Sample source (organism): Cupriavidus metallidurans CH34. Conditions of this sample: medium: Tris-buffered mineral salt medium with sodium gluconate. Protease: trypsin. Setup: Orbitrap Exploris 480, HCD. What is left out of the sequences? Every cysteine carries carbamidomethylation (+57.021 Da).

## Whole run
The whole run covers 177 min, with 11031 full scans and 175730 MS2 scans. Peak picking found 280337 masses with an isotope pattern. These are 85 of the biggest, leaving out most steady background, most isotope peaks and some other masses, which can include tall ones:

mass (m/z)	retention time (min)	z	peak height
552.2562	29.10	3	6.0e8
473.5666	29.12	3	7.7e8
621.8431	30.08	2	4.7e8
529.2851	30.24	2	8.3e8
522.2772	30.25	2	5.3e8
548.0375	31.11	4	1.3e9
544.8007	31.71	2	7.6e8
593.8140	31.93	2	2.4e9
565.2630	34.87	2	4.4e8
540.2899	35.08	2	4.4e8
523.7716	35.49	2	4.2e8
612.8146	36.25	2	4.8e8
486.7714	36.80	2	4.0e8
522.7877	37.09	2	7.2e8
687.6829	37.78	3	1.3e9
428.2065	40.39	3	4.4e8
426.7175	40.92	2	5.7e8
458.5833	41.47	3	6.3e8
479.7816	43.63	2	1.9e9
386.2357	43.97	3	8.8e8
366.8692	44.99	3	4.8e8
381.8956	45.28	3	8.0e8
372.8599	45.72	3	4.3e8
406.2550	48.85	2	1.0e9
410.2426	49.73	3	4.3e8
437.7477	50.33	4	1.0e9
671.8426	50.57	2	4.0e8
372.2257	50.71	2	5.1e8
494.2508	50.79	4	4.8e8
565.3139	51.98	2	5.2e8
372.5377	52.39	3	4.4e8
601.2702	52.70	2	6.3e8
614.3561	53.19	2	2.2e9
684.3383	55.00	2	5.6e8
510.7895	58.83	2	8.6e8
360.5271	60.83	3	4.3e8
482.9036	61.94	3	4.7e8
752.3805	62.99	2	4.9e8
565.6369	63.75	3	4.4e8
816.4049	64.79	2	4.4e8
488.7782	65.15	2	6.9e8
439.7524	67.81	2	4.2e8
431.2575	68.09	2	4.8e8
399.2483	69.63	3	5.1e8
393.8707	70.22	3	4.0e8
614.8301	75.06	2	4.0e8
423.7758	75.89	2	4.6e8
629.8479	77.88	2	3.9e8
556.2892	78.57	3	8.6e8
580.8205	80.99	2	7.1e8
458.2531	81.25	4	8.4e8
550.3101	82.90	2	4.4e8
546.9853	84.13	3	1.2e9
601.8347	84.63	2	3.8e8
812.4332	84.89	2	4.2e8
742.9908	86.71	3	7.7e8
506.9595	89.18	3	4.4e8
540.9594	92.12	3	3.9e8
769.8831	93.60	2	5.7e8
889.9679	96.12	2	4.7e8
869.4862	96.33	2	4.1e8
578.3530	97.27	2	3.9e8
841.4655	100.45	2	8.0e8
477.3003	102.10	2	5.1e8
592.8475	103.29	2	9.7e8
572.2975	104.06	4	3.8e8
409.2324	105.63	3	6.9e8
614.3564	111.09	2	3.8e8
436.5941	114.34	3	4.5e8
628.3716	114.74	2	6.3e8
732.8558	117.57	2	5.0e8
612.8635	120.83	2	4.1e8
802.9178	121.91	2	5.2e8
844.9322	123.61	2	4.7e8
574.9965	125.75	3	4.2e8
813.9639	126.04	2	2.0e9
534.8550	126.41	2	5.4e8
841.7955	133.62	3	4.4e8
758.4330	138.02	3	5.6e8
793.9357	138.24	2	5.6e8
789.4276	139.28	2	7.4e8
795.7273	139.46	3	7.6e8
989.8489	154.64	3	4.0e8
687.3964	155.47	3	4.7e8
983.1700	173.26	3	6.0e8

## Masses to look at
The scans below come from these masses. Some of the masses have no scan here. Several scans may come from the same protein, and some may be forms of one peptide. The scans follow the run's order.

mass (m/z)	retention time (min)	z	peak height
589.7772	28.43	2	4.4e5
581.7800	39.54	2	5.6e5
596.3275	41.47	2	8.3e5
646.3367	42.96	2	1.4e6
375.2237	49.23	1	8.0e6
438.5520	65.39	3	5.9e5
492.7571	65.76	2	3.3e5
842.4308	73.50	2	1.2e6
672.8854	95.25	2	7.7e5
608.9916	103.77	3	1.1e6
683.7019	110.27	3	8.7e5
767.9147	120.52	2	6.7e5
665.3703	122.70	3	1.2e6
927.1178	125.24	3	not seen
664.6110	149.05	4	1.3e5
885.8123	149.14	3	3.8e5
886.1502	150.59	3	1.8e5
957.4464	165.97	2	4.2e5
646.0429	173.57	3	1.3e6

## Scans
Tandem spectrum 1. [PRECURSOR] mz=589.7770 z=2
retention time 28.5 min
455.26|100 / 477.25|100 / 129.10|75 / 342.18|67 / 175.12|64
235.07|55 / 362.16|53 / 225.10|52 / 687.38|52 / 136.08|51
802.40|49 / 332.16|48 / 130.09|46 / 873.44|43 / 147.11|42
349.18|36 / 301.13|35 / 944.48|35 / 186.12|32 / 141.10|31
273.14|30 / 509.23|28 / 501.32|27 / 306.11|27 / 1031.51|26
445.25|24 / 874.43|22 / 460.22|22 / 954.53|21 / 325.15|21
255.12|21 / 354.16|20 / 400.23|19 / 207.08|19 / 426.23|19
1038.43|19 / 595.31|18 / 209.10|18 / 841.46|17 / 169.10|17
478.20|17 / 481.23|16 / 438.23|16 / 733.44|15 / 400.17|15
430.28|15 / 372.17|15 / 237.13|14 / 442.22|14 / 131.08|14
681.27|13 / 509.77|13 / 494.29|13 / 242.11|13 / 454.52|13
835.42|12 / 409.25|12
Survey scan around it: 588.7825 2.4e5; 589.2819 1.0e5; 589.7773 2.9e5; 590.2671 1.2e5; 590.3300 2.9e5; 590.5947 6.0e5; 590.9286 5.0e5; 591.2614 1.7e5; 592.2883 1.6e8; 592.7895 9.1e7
Putative peptide: M(ox)SAADGEAALAR, 99%
Source protein: 3-hydroxybutyryl-CoA dehydrogenase (paaH, Q1LPR6)
Fragment matches:
175.12	y1
235.07	b2
687.38	y7
802.40	y8
873.44	y9
944.48	y10
501.32	y5
306.11	b3
1031.51	y11
207.08	a2
430.28	y4
242.11	b3-64

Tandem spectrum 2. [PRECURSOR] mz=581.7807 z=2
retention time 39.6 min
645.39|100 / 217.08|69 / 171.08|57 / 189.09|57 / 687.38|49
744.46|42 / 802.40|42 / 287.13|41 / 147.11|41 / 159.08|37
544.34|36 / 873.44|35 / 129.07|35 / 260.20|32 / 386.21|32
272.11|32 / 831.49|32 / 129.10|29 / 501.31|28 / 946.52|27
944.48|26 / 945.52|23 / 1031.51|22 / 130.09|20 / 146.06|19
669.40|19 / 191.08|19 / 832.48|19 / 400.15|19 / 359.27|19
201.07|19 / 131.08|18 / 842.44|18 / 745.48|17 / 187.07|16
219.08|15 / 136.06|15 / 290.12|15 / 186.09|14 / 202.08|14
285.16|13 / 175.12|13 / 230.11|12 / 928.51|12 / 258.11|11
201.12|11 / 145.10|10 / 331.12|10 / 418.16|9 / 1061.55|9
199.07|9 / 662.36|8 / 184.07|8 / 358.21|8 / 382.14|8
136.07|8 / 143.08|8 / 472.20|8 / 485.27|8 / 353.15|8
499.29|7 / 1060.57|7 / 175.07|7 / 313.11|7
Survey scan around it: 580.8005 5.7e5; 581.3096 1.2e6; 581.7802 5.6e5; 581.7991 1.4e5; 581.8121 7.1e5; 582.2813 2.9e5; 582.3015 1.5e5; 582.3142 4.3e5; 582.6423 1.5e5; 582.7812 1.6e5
Compared with scan 1, this peptide measures about 15.99 Da lighter. Recurring here: scan 1's y1, y5, y7, y8, y9, y10 and y11. Moved by the same mass: that scan's b2 to 219.08, b3 to 290.12.
Putative peptide: MSAADGEAALAR, 99%
Source protein: 3-hydroxybutyryl-CoA dehydrogenase (paaH, Q1LPR6)
Fragment matches:
687.38	y7
802.40	y8
873.44	y9
272.11	b3-18
501.31	y5
944.48	y10
1031.51	y11
191.08	a2
201.07	b2-18
219.08	b2
290.12	b3
175.12	y1
230.11	int SAA
258.11	int AAD

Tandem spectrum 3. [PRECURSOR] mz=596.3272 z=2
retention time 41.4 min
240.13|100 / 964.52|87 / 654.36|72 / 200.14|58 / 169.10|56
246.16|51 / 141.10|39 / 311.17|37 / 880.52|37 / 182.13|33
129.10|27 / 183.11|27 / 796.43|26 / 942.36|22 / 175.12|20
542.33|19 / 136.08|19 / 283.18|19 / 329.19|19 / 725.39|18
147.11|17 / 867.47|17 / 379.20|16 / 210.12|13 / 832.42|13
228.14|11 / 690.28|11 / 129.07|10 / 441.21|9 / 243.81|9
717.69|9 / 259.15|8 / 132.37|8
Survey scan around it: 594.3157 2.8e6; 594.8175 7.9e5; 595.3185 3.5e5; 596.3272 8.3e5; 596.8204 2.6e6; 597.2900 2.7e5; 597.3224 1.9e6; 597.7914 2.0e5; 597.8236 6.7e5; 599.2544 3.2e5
Putative peptide: QVPAAAPVPDAR, 99%
Source protein: 3-hydroxybutyryl-CoA dehydrogenase (paaH, Q1LPR6)
Fragment matches:
240.13	int PAA
964.52	y10
654.36	y6
200.14	a2
169.10	int PA
246.16	y2
141.10	int PA-28
311.17	int PAAA
796.43	y8
175.12	y1
725.39	y7
867.47	y9
379.20	b4-17
210.12	b2-18
228.14	b2
441.21	y4-17

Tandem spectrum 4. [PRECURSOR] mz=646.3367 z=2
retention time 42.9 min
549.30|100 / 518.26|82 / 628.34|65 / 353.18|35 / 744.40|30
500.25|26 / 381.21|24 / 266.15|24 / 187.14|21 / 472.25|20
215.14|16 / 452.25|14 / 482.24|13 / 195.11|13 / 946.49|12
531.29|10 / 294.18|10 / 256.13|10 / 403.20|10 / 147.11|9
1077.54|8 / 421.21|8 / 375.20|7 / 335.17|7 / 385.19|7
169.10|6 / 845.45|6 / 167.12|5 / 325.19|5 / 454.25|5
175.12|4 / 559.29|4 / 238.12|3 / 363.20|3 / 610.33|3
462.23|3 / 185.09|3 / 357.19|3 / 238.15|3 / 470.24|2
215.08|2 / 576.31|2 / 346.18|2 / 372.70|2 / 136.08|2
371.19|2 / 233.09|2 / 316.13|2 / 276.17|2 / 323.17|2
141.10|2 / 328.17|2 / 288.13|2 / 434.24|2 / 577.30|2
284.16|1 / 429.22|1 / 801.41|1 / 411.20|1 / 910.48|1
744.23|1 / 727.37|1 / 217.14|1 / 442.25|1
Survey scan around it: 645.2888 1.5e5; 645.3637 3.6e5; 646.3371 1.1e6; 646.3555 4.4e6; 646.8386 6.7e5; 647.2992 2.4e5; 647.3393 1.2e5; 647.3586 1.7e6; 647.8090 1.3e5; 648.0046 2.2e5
Putative peptide: TLMTTPATSAAAR, 99%
Source protein: 3-hydroxybutyryl-CoA dehydrogenase (paaH, Q1LPR6)
Fragment matches:
744.40	y8
187.14	a2
215.14	b2
946.49	y10
1077.54	y11
845.45	y9
175.12	y1
559.29	y6-17
576.31	y6
346.18	b3
372.70	y8^2
328.17	b3-18
429.22	b4-18
727.37	y8-17

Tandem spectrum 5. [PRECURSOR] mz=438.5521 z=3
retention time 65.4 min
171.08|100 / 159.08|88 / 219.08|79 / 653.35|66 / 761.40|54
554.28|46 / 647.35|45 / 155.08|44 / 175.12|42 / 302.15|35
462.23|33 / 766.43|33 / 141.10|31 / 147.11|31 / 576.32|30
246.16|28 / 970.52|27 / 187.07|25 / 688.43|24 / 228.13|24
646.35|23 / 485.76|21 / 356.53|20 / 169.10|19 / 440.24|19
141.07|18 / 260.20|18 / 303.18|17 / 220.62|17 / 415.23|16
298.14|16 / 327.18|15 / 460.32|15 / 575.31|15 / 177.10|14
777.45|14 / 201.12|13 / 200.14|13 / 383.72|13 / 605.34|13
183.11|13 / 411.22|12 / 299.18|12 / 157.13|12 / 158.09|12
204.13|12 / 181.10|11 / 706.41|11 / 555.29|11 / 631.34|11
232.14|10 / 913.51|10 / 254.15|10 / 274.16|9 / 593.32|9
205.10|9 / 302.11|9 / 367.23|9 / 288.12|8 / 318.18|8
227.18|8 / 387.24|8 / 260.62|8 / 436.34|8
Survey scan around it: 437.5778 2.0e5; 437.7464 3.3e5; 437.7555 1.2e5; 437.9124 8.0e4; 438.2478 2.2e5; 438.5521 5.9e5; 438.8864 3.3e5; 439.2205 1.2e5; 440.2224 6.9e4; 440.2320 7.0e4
Putative peptide: DMPGFIVNHAGR, 99%
Source protein: 3-hydroxybutyryl-CoA dehydrogenase (paaH, Q1LPR6)
Fragment matches:
219.08	a2
653.35	y6
554.28	y5
175.12	y1
302.15	int PGF
766.43	y7
970.52	y9
485.76	y9^2
356.53	y10^3
440.24	y4
303.18	y3
220.62	y4^2
415.23	int PGFI
327.18	y6^2
383.72	y7^2
158.09	y1-17
232.14	y2
913.51	y8

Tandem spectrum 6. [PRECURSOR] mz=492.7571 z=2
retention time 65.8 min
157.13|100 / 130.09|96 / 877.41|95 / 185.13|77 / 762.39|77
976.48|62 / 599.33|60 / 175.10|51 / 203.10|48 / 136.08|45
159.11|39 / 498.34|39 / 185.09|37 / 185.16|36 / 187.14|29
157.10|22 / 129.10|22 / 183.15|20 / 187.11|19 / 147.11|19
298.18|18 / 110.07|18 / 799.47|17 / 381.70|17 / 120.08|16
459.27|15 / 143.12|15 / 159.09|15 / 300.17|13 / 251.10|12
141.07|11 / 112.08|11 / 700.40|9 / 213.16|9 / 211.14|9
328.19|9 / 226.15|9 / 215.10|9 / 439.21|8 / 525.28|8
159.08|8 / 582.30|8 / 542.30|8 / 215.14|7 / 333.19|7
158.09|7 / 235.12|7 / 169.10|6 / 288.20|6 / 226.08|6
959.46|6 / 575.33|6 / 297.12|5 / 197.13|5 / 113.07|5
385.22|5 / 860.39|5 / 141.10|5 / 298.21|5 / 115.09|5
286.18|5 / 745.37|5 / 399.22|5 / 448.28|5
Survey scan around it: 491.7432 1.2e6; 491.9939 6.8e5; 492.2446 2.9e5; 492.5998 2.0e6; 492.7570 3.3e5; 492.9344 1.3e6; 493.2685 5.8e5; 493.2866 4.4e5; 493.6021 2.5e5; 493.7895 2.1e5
Putative peptide: none found

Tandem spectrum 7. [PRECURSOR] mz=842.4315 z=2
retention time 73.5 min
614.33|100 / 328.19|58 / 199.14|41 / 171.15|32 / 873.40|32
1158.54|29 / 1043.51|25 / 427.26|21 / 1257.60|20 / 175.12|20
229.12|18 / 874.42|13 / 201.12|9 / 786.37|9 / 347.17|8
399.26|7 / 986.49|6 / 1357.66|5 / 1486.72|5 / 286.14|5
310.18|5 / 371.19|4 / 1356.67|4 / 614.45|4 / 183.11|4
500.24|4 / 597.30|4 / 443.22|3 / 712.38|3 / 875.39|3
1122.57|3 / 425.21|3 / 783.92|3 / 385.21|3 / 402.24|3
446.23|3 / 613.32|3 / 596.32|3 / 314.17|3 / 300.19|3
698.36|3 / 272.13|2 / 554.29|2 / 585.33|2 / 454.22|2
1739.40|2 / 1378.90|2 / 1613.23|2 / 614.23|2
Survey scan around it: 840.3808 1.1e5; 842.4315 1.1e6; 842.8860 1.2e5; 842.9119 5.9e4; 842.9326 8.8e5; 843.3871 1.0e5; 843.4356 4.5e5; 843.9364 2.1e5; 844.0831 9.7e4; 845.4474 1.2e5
Putative peptide: VVEVVDGISGDPAVGDR, 99%
Source protein: 3-hydroxybutyryl-CoA dehydrogenase (paaH, Q1LPR6)
Fragment matches:
614.33	y6
328.19	b3
199.14	b2
171.15	a2
873.40	y9
1158.54	y12
1043.51	y11
427.26	b4
1257.60	y13
175.12	y1
229.12	int VE
201.12	int IS
786.37	y8
347.17	y3
399.26	a4
986.49	y10
1357.66	y14+i
286.14	int DGI
310.18	b3-18
371.19	int VVDG
1356.67	y14
183.11	int IS-18
597.30	y6-17
385.21	int VDGI
446.23	y4
300.19	a3
272.13	int VDG

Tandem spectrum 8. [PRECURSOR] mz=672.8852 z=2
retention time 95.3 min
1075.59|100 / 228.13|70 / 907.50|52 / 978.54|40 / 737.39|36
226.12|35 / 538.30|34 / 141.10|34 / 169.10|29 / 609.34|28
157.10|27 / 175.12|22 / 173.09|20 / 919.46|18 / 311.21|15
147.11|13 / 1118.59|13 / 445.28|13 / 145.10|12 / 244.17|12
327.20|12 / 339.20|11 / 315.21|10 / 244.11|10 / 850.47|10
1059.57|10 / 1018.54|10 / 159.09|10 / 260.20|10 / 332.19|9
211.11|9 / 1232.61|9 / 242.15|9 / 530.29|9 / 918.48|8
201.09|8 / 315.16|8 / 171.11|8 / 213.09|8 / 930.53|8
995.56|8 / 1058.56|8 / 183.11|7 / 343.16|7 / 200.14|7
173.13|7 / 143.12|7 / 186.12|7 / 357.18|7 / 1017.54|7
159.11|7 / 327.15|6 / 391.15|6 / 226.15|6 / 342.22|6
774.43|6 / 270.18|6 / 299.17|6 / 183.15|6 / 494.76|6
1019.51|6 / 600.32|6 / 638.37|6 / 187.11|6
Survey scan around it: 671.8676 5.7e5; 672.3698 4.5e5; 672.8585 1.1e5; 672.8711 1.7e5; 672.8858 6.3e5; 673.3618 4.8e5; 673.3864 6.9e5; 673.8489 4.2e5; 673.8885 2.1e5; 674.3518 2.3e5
Putative peptide: GVLPAGLQGTLYR, 99%
Source protein: Carotenoid oxygenase (carX, Q1LBH3)
Fragment matches:
1075.59	y10
907.50	y8
978.54	y9
737.39	y6
226.12	int PAG
538.30	y10^2
609.34	y5
157.10	b2
175.12	y1
339.20	int LPAG
850.47	y7
242.15	int AGL
1058.56	y10-17
270.18	b3
299.17	int GLQ

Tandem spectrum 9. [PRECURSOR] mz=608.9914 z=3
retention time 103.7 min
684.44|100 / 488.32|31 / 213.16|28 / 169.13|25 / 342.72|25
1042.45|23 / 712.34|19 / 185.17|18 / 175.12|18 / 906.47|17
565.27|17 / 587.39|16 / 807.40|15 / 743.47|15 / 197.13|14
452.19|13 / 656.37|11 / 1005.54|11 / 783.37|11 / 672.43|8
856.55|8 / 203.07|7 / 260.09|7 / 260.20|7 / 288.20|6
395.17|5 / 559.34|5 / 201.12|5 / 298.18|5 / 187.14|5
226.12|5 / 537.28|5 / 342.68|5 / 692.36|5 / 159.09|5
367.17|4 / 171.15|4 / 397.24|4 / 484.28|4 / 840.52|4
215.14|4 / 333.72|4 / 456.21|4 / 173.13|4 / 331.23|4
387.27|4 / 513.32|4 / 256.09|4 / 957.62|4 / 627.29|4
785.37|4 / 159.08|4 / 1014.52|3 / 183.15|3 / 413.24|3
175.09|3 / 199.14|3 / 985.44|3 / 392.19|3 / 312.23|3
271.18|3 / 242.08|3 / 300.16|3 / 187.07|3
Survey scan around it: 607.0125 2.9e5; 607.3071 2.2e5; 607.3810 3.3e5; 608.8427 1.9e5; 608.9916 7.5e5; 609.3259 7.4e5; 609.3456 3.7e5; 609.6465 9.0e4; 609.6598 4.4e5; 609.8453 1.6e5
Putative peptide: DAAHGLFASDGVPVTVIR, 99%
Source protein: 3-hydroxybutyryl-CoA dehydrogenase (paaH, Q1LPR6)
Fragment matches:
684.44	y6
488.32	y4
213.16	int VI
169.13	int VP-28
342.72	y6^2
1042.45	b11
712.34	b7
185.17	int VI-28
175.12	y1
565.27	b6
587.39	y5
197.13	int VP
452.19	b5
783.37	b8
203.07	int SD
260.09	int SDG
288.20	y2
395.17	b4
201.12	int VT
298.18	int PVT
537.28	a6
367.17	a4
397.24	int VPVT
840.52	y8
333.72	y6-18^2
173.13	int VT-28
387.27	y3
159.08	a2
985.44	b10
392.19	b8^2
271.18	y2-17
242.08	int SDG-18
187.07	b2

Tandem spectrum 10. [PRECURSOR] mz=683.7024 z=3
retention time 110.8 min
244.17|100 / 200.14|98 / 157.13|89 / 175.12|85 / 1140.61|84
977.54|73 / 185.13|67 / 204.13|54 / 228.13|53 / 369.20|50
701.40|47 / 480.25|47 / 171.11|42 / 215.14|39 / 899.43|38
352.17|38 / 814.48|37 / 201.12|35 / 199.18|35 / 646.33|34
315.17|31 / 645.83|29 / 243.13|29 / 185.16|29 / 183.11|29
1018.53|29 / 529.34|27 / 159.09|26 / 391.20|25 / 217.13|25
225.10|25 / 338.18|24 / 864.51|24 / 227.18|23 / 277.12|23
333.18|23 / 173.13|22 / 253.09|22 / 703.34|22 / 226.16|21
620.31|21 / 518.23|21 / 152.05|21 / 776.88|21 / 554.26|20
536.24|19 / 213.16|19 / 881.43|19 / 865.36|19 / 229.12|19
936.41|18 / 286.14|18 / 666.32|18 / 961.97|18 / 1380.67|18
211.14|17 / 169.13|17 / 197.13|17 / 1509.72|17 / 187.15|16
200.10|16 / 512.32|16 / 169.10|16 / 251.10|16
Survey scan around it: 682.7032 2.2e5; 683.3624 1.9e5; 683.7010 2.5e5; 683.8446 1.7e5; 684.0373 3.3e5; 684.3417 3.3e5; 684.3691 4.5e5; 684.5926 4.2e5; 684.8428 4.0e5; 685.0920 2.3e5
Putative peptide: unidentified

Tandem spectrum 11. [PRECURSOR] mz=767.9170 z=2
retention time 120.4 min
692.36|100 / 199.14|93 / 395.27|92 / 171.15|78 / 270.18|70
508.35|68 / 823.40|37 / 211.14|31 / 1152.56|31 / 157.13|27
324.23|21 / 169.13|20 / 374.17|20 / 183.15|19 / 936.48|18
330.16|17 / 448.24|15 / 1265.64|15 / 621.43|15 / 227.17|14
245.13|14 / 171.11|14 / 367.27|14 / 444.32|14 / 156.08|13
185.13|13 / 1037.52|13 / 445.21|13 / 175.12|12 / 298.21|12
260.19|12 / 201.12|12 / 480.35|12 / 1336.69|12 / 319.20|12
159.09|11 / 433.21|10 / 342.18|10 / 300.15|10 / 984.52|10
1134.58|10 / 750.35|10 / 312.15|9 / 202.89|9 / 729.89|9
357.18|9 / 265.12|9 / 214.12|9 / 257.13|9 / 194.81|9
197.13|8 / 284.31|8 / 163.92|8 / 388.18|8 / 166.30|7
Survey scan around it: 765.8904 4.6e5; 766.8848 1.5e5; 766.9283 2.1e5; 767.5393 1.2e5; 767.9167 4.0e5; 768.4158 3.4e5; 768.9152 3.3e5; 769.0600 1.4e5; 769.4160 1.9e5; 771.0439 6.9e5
Putative peptide: VVAIDTLMPFEATK, 90%
Source protein: 3-hydroxybutyryl-CoA dehydrogenase (paaH, Q1LPR6)
Fragment matches:
692.36	y6
199.14	b2
171.15	a2
270.18	b3
823.40	y7
1152.56	y10
157.13	int AI-28
374.17	int PFE
936.48	y8
330.16	int IDT
448.24	y4
1265.64	y11
245.13	int PF
171.11	int VA
185.13	int AI
1037.52	y9
445.21	int PFEA
1336.69	y12
319.20	y3
342.18	int LMP
312.15	int IDT-18

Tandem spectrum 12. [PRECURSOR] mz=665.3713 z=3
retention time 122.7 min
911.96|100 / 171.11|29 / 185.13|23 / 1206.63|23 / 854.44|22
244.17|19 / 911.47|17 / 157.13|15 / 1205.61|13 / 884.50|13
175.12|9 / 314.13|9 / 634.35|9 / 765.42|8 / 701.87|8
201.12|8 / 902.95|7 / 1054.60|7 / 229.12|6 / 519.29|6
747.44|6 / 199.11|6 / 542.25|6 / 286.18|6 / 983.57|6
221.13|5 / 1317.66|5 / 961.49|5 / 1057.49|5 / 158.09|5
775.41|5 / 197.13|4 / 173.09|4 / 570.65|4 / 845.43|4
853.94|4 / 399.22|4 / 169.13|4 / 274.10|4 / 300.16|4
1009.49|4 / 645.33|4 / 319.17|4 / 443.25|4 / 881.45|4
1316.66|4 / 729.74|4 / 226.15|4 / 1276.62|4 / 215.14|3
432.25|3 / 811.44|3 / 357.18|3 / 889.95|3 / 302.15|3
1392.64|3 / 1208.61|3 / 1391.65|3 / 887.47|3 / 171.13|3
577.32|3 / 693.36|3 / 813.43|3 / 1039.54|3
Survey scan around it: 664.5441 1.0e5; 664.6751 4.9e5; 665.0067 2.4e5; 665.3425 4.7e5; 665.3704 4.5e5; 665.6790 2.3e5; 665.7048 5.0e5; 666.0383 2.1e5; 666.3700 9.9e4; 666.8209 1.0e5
Putative peptide: IATPTDIDLAVHLGLGYPK, 90%
Source protein: 3-hydroxybutyryl-CoA dehydrogenase (paaH, Q1LPR6)
Fragment matches:
185.13	b2
244.17	y2
157.13	a2
884.50	y8
314.13	int PTD
634.35	y6
1054.60	y10
519.29	y10-17^2
747.44	y7
542.25	int PTDID
286.18	b3
983.57	y9
399.22	int DLAV
300.16	int TPT
226.15	y2-18

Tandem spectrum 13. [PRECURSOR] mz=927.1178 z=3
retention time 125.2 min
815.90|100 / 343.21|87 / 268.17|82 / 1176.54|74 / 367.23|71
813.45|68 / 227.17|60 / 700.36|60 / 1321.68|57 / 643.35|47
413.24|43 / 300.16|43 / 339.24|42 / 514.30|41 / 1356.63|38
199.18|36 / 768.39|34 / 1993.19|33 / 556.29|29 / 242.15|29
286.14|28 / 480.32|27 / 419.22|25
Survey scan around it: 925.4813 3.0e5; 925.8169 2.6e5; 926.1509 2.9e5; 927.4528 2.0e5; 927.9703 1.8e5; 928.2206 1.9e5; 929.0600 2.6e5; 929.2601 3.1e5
Putative peptide: ILADVMVYDEPPLFPHADGSPGDPAR, 60%
Source protein: Carotenoid oxygenase (carX, Q1LBH3), if the peptide is right
Fragment matches:
815.90	y16^2
343.21	y3
1176.54	y12
227.17	b2
643.35	b6
413.24	b4
300.16	int LAD
199.18	a2
286.14	int ADV

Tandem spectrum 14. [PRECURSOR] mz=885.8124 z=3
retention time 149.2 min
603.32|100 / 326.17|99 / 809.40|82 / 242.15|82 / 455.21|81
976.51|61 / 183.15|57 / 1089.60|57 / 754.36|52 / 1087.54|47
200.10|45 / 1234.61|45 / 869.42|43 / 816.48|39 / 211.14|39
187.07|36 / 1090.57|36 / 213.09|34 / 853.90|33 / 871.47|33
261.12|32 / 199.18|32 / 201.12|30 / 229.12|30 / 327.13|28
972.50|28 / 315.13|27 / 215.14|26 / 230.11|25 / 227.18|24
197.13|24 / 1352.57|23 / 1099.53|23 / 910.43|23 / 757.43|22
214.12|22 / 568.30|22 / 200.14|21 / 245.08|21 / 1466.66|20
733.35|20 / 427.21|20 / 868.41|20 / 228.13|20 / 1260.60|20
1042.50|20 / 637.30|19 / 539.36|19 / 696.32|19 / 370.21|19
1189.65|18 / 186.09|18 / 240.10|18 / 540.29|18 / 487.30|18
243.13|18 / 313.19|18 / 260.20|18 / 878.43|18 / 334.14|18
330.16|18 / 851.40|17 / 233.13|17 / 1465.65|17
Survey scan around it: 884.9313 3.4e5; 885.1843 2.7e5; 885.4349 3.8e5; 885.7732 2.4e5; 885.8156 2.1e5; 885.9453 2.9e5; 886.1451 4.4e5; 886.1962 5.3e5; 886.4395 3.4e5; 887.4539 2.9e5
Putative peptide: GIAQIAAQAGLTVNLFDTNAQAVAAAR, 90%
Source protein: 3-hydroxybutyryl-CoA dehydrogenase (paaH, Q1LPR6)
Fragment matches:
242.15	b3
1087.54	y11
1234.61	y12
871.47	y9
972.50	y10
757.43	y8
370.21	b4
487.30	y5

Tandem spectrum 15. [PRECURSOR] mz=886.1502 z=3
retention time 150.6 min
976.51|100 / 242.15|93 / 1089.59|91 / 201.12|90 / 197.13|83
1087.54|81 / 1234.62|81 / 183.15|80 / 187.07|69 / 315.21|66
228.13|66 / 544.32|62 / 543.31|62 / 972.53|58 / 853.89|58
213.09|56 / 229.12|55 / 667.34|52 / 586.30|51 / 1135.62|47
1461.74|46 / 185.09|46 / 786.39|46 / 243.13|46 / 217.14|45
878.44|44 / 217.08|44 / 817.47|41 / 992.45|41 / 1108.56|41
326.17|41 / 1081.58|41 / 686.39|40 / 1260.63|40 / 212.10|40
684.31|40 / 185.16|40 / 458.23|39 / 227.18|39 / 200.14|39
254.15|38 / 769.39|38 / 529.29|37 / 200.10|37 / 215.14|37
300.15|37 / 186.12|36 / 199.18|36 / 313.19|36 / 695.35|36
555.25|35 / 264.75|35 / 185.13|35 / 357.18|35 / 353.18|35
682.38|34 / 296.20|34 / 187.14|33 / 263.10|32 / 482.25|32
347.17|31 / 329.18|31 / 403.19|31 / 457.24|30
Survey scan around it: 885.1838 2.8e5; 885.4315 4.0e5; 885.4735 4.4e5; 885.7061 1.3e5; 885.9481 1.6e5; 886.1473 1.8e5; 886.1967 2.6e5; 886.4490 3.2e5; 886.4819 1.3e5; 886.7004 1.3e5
Putative peptide: GIAQIAAQAGLTVNLFDTNAQAVAAAR at M+1, 60%
Source protein: 3-hydroxybutyryl-CoA dehydrogenase (paaH, Q1LPR6), if the peptide is right
Fragment matches:
242.15	b3
1087.54	y11
1234.62	y12
972.53	y10
1461.74	y14
686.39	y7
353.18	b4-17

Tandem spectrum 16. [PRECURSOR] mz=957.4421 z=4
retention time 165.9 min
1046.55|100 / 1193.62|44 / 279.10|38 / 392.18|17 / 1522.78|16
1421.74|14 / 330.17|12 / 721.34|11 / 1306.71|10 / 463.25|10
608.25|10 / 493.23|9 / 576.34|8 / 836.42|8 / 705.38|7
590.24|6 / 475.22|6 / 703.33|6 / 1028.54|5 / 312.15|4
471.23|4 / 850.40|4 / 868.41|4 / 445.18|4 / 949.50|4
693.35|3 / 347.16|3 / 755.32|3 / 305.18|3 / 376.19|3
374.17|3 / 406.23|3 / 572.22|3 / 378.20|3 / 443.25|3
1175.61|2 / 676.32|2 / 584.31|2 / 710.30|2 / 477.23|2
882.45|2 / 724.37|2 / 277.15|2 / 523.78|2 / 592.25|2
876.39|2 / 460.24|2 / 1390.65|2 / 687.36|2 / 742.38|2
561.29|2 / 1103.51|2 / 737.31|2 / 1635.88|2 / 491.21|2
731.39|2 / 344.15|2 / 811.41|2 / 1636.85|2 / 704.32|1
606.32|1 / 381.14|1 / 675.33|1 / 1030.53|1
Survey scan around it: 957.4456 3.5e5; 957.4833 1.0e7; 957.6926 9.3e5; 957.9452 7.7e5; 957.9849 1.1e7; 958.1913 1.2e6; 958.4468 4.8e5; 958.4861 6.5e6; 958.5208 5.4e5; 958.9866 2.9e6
Putative peptide: none found
Part of the spectrum fits: DYLTDLFPIMELGTSAK (2+), giving b2 279.10, y3 305.18, b3 392.18, y5 463.25, b4 493.23, y6 576.34, b5 608.25, y7 705.38, b6 721.34, y8 836.42, b7 868.41, y9 949.50, y10 1046.55, y11 1193.62, y12 1306.71, y13 1421.74, y14 1522.78, y15 1635.88

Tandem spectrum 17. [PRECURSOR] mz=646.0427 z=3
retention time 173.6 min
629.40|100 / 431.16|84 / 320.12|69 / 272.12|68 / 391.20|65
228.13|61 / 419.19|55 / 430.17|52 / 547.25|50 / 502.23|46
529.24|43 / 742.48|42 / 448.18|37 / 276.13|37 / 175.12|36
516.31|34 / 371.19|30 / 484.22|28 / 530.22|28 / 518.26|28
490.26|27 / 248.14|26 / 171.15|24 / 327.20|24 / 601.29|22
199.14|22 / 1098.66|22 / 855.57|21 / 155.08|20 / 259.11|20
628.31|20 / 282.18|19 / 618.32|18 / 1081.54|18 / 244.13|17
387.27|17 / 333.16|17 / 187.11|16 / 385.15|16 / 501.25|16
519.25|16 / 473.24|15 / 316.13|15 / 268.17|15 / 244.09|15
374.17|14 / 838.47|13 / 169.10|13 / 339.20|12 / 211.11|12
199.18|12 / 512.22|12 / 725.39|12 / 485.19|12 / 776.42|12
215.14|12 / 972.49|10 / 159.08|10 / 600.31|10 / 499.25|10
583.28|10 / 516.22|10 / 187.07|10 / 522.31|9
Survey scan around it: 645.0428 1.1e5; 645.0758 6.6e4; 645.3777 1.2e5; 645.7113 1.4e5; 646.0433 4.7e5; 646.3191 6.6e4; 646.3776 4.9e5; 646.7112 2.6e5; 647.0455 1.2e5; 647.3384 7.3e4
Putative peptide: GPLALGDTIGADLILEVLR, 99%
Source protein: 3-hydroxybutyryl-CoA dehydrogenase (paaH, Q1LPR6)
Fragment matches:
629.40	y5
742.48	y6
175.12	y1
516.31	y4
1098.66	y10
855.57	y7
155.08	b2
282.18	int PLA
1081.54	b12
387.27	y3
268.17	b3
244.09	int GAD
838.47	b9
339.20	b4
725.39	b8

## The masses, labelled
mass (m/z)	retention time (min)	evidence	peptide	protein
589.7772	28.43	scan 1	M(ox)SAADGEAALAR	paaH
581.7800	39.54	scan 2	MSAADGEAALAR	paaH
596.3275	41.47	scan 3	QVPAAAPVPDAR	paaH
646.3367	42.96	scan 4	TLMTTPATSAAAR	paaH
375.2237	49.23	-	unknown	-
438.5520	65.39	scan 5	DMPGFIVNHAGR	paaH
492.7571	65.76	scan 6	unknown	-
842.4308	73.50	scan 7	VVEVVDGISGDPAVGDR	paaH
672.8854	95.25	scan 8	GVLPAGLQGTLYR	carX
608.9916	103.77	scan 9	DAAHGLFASDGVPVTVIR	paaH
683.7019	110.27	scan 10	unknown	-
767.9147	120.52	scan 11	VVAIDTLMPFEATK	paaH
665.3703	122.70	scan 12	IATPTDIDLAVHLGLGYPK	paaH
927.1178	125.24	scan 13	ILADVMVYDEPPLFPHADGSPGDPAR (uncertain)	carX, if the peptide is right
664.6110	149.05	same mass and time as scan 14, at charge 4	GIAQIAAQAGLTVNLFDTNAQAVAAAR	paaH
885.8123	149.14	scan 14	GIAQIAAQAGLTVNLFDTNAQAVAAAR	paaH
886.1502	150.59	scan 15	GIAQIAAQAGLTVNLFDTNAQAVAAAR at M+1 (uncertain)	paaH, if the peptide is right
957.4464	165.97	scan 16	unknown	-
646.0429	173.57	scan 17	GPLALGDTIGADLILEVLR	paaH

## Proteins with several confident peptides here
- Scans 1, 2, 3, 4, 5, 7, 9, 11, 12, 14 and 17: 10 peptides of 3-hydroxybutyryl-CoA dehydrogenase (paaH, Q1LPR6). These scans cover residues 20-46, 62-73, 153-169, 186-197, 292-303, 366-379, 382-412 and 438-475 of its 507 residues. Scan 15 may belong here too.